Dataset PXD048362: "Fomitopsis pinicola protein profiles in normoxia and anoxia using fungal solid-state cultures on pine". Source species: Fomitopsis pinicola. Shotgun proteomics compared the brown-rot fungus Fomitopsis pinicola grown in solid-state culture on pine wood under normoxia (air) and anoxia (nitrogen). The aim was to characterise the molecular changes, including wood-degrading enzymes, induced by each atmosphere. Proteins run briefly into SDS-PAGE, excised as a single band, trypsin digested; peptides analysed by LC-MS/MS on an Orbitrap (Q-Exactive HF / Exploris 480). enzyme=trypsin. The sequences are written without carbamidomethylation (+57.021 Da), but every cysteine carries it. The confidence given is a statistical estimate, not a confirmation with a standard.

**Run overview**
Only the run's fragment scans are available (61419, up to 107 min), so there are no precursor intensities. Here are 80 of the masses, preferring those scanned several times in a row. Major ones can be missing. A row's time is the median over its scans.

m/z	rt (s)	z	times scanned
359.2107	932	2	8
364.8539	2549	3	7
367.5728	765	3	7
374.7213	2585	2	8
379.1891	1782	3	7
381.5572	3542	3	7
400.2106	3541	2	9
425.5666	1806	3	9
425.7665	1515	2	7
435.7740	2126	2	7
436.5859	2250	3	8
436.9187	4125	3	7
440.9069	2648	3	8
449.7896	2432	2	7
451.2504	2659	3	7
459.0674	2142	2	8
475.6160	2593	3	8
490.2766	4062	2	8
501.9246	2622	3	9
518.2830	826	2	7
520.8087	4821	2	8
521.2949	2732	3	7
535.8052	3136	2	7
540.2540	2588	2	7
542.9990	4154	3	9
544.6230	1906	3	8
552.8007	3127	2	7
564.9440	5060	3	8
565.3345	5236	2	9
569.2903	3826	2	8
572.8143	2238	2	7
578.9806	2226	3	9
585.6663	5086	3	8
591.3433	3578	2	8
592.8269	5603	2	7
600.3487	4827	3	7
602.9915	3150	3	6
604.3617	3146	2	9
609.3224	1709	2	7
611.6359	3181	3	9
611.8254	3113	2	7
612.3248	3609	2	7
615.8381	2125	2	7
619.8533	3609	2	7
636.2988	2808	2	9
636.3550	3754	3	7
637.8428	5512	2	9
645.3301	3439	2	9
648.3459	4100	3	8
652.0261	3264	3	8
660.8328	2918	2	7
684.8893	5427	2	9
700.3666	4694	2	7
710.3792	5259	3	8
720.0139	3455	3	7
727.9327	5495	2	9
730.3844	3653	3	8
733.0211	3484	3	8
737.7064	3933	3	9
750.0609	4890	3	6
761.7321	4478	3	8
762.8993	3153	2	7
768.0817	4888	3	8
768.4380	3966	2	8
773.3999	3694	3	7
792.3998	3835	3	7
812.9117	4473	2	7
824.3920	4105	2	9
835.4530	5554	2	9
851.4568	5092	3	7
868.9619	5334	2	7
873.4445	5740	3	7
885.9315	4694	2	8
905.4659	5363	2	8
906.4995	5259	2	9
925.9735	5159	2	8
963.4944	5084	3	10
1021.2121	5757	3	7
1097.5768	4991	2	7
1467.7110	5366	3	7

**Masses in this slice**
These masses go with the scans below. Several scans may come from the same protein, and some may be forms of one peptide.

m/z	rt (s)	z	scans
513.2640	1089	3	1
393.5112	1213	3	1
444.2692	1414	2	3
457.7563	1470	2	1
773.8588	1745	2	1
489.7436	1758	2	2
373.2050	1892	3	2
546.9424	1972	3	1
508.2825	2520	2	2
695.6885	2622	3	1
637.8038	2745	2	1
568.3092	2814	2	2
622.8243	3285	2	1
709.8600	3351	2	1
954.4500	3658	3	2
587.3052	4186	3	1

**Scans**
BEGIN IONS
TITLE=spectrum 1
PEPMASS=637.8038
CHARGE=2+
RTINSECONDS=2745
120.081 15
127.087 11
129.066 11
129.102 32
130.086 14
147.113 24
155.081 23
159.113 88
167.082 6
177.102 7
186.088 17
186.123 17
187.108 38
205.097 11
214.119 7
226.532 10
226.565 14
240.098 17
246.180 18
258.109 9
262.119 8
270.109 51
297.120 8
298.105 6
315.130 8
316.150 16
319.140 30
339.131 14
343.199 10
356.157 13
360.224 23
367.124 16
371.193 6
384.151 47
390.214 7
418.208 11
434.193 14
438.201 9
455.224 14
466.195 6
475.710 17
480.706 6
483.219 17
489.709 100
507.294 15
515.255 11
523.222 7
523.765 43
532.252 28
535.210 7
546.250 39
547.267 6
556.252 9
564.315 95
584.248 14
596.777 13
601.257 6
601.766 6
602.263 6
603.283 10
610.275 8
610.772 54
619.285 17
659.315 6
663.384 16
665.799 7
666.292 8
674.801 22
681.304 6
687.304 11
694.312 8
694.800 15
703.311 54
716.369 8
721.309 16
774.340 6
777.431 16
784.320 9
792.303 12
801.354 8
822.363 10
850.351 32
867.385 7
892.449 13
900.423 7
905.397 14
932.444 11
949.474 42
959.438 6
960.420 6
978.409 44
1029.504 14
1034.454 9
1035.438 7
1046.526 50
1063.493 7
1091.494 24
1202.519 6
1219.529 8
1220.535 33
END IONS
Match: not identified

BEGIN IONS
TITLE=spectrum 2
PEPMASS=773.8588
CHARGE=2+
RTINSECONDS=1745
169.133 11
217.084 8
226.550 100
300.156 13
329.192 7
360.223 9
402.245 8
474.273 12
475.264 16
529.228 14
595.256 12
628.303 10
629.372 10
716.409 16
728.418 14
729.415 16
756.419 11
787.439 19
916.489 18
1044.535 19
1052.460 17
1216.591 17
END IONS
Match: SENGDGAEASGVAGIGR
Estimated confidence: 99%
Protein: Alpha-1,3-glucosyltransferase (FOMPIDRAFT_125376, S8EJJ2, Fomitopsis schrenkii)
Annotation: b2 at 217.084, y4 at 402.245, y7 at 629.372, y8 at 716.409, y9 at 787.439, y10 at 916.489, y12 at 1044.535, y14 at 1216.591

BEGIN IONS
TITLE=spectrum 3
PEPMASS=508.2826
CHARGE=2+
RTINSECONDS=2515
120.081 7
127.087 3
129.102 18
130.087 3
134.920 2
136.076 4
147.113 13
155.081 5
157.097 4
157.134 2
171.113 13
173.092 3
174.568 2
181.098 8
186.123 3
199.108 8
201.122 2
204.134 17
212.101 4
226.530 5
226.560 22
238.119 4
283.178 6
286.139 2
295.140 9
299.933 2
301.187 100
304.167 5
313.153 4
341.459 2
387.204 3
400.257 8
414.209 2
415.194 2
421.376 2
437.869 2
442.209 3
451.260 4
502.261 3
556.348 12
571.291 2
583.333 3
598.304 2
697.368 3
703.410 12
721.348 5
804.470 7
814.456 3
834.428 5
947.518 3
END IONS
Match: GGPTFGVVPGK
Estimated confidence: 99%
Protein: Epoxide hydrolase N-terminal domain-containing protein (FOMPIDRAFT_1165064, S8E1H1, Fomitopsis schrenkii)
Annotation: F immonium at 120.081, int(GP-CO) at 127.087, y1-H2O at 129.102, y1-NH3 at 130.087, y1 at 147.113, int(GP) at 155.081, int(GV) at 157.097, int(PT-CO) at 171.113, int(PT-H2O) at 181.098, y2-H2O at 186.123, int(PT) at 199.108, y2 at 204.134, b3 at 212.101, y3-H2O at 283.178, b4-H2O at 295.140, y3 at 301.187, int(FGV) at 304.167, b4 at 313.153, y4 at 400.257, b5-H2O at 442.209, y9^2 at 451.260, y6 at 556.348, b7-H2O at 598.304, b8-H2O at 697.368, y7 at 703.410, y8 at 804.470

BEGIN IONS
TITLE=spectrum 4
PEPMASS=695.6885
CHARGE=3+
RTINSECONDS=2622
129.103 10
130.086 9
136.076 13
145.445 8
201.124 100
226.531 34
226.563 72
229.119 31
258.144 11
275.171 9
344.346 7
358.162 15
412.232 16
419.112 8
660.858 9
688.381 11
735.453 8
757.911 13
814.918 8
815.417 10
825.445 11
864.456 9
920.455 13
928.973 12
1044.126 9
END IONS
Match: DIEVDGHGPLNIHYIHQK
Estimated confidence: 90%
Protein: Epoxide hydrolase N-terminal domain-containing protein (FOMPIDRAFT_1165064, S8E1H1, Fomitopsis schrenkii)
Annotation: y1-H2O at 129.103, y1-NH3 at 130.086, Y immonium at 136.076, a2 at 201.124, b2 at 229.119, y2-NH3 at 258.144, y2 at 275.171, b3 at 358.162, y3 at 412.232, y5 at 688.381, y14^2 at 814.918, y14^2 isotope at 815.417, y6 at 825.445, y15^2 at 864.456, y16-NH3^2 at 920.455, y16^2 at 928.973

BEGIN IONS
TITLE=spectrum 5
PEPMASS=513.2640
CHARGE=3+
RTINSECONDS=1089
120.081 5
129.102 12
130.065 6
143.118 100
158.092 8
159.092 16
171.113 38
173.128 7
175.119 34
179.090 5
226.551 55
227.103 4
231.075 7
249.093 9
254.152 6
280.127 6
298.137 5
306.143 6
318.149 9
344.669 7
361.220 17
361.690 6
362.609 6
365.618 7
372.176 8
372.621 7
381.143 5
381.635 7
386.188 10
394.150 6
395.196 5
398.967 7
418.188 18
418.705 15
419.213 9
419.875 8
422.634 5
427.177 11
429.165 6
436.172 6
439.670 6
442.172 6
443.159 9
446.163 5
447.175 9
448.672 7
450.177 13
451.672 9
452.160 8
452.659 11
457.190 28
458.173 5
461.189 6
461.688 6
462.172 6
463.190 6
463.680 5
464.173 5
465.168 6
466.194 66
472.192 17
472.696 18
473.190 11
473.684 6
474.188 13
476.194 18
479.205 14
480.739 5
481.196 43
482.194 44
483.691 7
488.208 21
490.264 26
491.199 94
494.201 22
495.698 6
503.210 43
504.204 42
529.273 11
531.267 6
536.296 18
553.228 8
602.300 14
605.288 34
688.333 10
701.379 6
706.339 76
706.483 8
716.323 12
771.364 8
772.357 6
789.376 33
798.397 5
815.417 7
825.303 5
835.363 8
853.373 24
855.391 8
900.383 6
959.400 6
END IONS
Match: RIEHWNVAGNQGR selected as M+1
Estimated confidence: 65%
Protein: Rieske domain-containing protein (DAEQUDRAFT_748743, A0A165TI04, Daedalea quercina), if the peptide is right
Annotation: y1-NH3 at 158.092, W immonium at 159.092, y1 at 175.119, b5^2 at 361.690, b6^2 at 418.705, y5 at 531.267, b4 at 536.296, y6 at 602.300, y7 at 701.379, y8-NH3 at 798.397, y8 at 815.417

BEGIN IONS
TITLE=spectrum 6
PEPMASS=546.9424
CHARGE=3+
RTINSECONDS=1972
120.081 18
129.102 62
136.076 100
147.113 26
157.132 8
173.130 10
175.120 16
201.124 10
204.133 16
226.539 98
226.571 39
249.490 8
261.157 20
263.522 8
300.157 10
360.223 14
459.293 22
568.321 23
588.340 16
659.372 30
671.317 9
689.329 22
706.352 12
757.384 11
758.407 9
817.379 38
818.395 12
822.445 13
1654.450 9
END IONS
Match: KPGFSGDQYAEVVNK
Estimated confidence: 99%
Protein: Epoxide hydrolase N-terminal domain-containing protein (FOMPIDRAFT_1165064, S8E1H1, Fomitopsis schrenkii)
Annotation: F immonium at 120.081, y1-H2O at 129.102, Y immonium at 136.076, y1 at 147.113, y2 at 261.157, int(AEV) at 300.157, y3 at 360.223, y4 at 459.293, y5 at 588.340, y6 at 659.372, b7-H2O at 671.317, b7 at 689.329, b8 at 817.379, y7 at 822.445

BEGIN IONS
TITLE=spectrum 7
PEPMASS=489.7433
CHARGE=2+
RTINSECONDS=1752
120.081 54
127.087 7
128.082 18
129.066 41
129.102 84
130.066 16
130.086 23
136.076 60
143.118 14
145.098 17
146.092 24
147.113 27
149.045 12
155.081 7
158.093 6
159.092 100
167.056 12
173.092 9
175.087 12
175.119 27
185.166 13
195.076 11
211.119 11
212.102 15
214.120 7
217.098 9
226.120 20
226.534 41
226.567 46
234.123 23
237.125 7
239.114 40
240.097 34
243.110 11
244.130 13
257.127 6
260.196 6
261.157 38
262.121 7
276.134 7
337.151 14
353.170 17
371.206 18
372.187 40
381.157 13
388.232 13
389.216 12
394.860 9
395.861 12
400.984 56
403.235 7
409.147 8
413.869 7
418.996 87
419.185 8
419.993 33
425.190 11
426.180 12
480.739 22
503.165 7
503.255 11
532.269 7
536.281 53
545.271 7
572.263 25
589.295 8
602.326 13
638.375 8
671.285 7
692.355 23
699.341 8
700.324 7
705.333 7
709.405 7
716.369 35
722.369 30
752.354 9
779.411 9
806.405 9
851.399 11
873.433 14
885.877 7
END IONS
Match: QQWFQNK
Estimated confidence: 99%
Protein: Epoxide hydrolase N-terminal domain-containing protein (FOMPIDRAFT_1165064, S8E1H1, Fomitopsis schrenkii)
Annotation: F immonium at 120.081, y1-H2O at 129.102, y1-NH3 at 130.086, y1 at 147.113, W immonium at 159.092, b2-H2O at 239.114, b2-NH3 at 240.097, y2-NH3 at 244.130, b2 at 257.127, y2 at 261.157, y5-NH3^2 at 353.170, y3-H2O at 371.206, y3-NH3 at 372.187, y3 at 389.216, b3-H2O at 425.190, b3-NH3 at 426.180, parent-H2O^2 at 480.739, y4 at 536.281, b4-H2O at 572.263, b5-H2O at 700.324, y5-NH3 at 705.333, y5 at 722.369

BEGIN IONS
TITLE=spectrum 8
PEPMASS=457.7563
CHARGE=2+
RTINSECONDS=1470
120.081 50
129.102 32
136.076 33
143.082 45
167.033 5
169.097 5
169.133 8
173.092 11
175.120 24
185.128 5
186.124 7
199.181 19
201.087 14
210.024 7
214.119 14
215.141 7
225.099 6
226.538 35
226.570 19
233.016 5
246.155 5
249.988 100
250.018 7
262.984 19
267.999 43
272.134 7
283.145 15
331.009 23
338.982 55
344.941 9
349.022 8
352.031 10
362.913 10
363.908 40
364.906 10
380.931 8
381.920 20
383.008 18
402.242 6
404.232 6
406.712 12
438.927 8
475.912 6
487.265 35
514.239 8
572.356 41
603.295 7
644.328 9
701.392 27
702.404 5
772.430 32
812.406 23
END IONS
Match: AAAELGINR
Estimated confidence: 99%
Protein: NAD-binding protein (FOMPIDRAFT_124622, S8E8P0, Fomitopsis schrenkii)
Annotation: b2 at 143.082, y1 at 175.120, a3 at 186.124, b3 at 214.119, y2-NH3 at 272.134, y3 at 402.242, y5 at 572.356, y6 at 701.392, y7 at 772.430

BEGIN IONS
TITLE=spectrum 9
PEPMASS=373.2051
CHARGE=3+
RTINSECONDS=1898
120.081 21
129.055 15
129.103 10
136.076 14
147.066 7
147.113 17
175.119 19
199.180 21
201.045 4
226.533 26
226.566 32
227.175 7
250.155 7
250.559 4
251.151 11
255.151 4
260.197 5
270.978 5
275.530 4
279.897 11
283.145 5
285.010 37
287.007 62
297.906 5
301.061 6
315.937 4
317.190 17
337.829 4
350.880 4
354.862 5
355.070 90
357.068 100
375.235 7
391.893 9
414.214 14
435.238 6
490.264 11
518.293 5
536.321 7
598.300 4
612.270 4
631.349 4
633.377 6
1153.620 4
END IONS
Match: IHYITDSIR
Estimated confidence: 90%
Protein: proteasome endopeptidase complex (DAEQUDRAFT_673066, A0A165NYU1, Daedalea quercina)
Annotation: Y immonium at 136.076, y1 at 175.119, b2 at 251.151, b4-H2O^2 at 255.151, y3 at 375.235, b3 at 414.214, y4 at 490.264

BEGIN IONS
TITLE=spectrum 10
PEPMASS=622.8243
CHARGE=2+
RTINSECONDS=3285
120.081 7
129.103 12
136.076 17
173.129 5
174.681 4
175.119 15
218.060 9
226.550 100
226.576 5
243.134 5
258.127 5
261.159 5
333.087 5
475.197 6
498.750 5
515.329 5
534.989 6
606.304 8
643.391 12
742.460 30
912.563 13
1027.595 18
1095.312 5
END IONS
Match: GCDGIVQLAGVR
Estimated confidence: 99%
Protein: NAD-binding protein (FOMPIDRAFT_124622, S8E8P0, Fomitopsis schrenkii)
Annotation: y1 at 175.119, b2 at 218.060, b3 at 333.087, y5 at 515.329, y6 at 643.391, y7 at 742.460, y9 at 912.563, y10 at 1027.595

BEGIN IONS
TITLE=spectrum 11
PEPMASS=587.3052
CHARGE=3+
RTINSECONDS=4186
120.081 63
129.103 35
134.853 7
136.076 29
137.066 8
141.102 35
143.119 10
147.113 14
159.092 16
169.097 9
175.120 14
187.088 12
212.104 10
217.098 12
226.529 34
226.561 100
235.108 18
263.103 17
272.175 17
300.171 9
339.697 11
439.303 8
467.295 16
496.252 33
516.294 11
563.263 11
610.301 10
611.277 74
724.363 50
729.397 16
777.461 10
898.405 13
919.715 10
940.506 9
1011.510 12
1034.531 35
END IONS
Match: LWLQHALTAYTDAEK
Estimated confidence: 90%
Protein: Epoxide hydrolase N-terminal domain-containing protein (FOMPIDRAFT_1165064, S8E1H1, Fomitopsis schrenkii)
Annotation: y1-H2O at 129.103, Y immonium at 136.076, y1 at 147.113, W immonium at 159.092, a2 at 272.175, b2 at 300.171, y5 at 563.263, y11^2 at 610.301, y8 at 898.405, y9 at 1011.510

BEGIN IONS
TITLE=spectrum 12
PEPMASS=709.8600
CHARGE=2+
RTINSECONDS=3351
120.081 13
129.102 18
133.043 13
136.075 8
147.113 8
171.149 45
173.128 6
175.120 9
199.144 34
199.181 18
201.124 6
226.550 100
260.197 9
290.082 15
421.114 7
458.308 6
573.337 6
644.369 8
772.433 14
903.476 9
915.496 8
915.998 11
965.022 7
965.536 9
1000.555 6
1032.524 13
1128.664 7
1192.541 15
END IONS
Match: LICEMQADAIVR
Estimated confidence: 99%
Protein: NAD-binding protein (FOMPIDRAFT_124622, S8E8P0, Fomitopsis schrenkii)
Annotation: C(cam) immonium at 133.043, y1 at 175.120, a2 at 199.181, y4 at 458.308, y5 at 573.337, y6 at 644.369, y7 at 772.433, y8 at 903.476, y9 at 1032.524, y10 at 1192.541

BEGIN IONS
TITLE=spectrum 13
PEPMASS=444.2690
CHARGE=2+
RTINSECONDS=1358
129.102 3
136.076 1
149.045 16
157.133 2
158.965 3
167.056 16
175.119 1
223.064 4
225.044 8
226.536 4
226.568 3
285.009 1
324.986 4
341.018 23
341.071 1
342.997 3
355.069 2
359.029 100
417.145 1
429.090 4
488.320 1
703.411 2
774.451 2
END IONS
Match: LASQTLVR
Estimated confidence: 90%
Protein: Alpha-1,3-glucosyltransferase (FOMPIDRAFT_125376, S8EJJ2, Fomitopsis schrenkii)
Annotation: a2 at 157.133, y1 at 175.119, y4 at 488.320, y6 at 703.411, y7 at 774.451

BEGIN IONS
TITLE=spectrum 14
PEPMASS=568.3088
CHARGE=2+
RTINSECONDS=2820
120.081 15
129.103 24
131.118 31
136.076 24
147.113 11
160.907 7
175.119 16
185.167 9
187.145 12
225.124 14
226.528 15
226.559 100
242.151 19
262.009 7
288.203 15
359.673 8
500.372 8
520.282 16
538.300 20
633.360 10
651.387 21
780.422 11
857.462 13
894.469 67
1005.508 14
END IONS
Match: LQNELSLYR
Estimated confidence: 99%
Protein: Succinate dehydrogenase [ubiquinone] iron-sulfur subunit, mitochondrial (FOMPIDRAFT_1133380, S8DUS9, Fomitopsis schrenkii)
Annotation: Y immonium at 136.076, y1 at 175.119, b2-NH3 at 225.124, b2 at 242.151, y4 at 538.300, y5 at 651.387, y6 at 780.422, y7 at 894.469, y8-NH3 at 1005.508

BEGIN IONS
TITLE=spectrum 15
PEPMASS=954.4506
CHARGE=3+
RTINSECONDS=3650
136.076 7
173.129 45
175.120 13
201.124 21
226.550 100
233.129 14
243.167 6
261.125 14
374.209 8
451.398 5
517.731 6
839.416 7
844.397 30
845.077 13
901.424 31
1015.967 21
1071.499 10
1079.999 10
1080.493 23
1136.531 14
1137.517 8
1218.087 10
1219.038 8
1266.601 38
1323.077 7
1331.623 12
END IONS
Match: SIEPYLQNDNPPADREFLQSQEDR
Estimated confidence: 90%
Protein: Succinate dehydrogenase [ubiquinone] iron-sulfur subunit, mitochondrial (FOMPIDRAFT_1133380, S8DUS9, Fomitopsis schrenkii)
Annotation: Y immonium at 136.076, a2 at 173.129, y1 at 175.120, b2 at 201.124, int(PY-CO) at 233.129, int(PY) at 261.125, int(PYL) at 374.209, y14^2 at 844.397, y15^2 at 901.424, y17^2 at 1015.967, y18-NH3^2 at 1071.499, y18^2 at 1079.999, y18^2 isotope at 1080.493, y19^2 at 1136.531, y20^2 at 1218.087, y21^2 at 1266.601

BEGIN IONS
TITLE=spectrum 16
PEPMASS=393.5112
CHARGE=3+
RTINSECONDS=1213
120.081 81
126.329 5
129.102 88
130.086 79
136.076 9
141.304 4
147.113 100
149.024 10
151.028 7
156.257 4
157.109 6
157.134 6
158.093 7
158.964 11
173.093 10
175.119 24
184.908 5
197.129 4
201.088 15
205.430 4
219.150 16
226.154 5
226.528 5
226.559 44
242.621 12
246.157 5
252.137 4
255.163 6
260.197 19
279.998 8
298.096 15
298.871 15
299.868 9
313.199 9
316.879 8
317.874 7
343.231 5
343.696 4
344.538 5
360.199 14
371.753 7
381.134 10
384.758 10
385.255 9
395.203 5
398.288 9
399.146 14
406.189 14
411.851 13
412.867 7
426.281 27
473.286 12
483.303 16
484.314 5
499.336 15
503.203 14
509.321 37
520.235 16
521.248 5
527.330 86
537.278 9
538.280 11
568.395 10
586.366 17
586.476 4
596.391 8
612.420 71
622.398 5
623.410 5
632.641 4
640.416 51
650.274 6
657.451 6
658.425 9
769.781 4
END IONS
Match: CHTIFNCAR
Estimated confidence: 95%
Protein: Succinate dehydrogenase [ubiquinone] iron-sulfur subunit, mitochondrial (FOMPIDRAFT_1133380, S8DUS9, Fomitopsis schrenkii)
Annotation: F immonium at 120.081, y1-H2O at 157.109, y1-NH3 at 158.093, y1 at 175.119, y2 at 246.157, b2 at 298.096, b3-H2O at 381.134, b3 at 399.146, y3 at 406.189, y4-NH3 at 503.203, y4 at 520.235, y5-NH3 at 650.274

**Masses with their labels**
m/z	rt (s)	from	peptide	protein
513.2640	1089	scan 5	RIEHWNVAGNQGR selected as M+1 (uncertain)	Rieske domain-containing protein (A0A165TI04), if the peptide is right
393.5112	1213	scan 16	CHTIFNCAR	Succinate dehydrogenase [ubiquinone] iron-sulfur subunit, mitochondrial (S8DUS9)
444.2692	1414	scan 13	LASQTLVR	Alpha-1,3-glucosyltransferase (S8EJJ2)
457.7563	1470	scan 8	AAAELGINR	NAD-binding protein (S8E8P0)
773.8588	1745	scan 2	SENGDGAEASGVAGIGR	Alpha-1,3-glucosyltransferase (S8EJJ2)
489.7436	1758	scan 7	QQWFQNK	Epoxide hydrolase N-terminal domain-containing protein (S8E1H1)
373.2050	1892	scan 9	IHYITDSIR	proteasome endopeptidase complex (A0A165NYU1)
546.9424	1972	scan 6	KPGFSGDQYAEVVNK	Epoxide hydrolase N-terminal domain-containing protein (S8E1H1)
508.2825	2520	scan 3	GGPTFGVVPGK	Epoxide hydrolase N-terminal domain-containing protein (S8E1H1)
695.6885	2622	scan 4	DIEVDGHGPLNIHYIHQK	Epoxide hydrolase N-terminal domain-containing protein (S8E1H1)
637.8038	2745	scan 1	unassigned	-
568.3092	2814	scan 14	LQNELSLYR	Succinate dehydrogenase [ubiquinone] iron-sulfur subunit, mitochondrial (S8DUS9)
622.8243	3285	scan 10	GCDGIVQLAGVR	NAD-binding protein (S8E8P0)
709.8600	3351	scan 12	LICEMQADAIVR	NAD-binding protein (S8E8P0)
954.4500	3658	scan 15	SIEPYLQNDNPPADREFLQSQEDR	Succinate dehydrogenase [ubiquinone] iron-sulfur subunit, mitochondrial (S8DUS9)
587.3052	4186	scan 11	LWLQHALTAYTDAEK	Epoxide hydrolase N-terminal domain-containing protein (S8E1H1)

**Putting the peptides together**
- Scans 2 and 13: 2 peptides of Alpha-1,3-glucosyltransferase (FOMPIDRAFT_125376, S8EJJ2, Fomitopsis schrenkii). These scans cover residues 295-302 and 539-555 of its 599 residues.
- Scans 3, 4, 6, 7 and 11: 5 peptides of Epoxide hydrolase N-terminal domain-containing protein (FOMPIDRAFT_1165064, S8E1H1, Fomitopsis schrenkii). These scans cover residues 74-91, 148-162, 218-232, 238-244 and 386-396 of its 400 residues.
- Scans 8, 10 and 12: 3 peptides of NAD-binding protein (FOMPIDRAFT_124622, S8E8P0, Fomitopsis schrenkii). These scans cover residues 65-76, 99-107 and 149-160 of its 279 residues.
- Scans 14, 15 and 16: 3 peptides of Succinate dehydrogenase [ubiquinone] iron-sulfur subunit, mitochondrial (FOMPIDRAFT_1133380, S8DUS9, Fomitopsis schrenkii). These scans cover residues 154-177 and 234-251 of its 273 residues.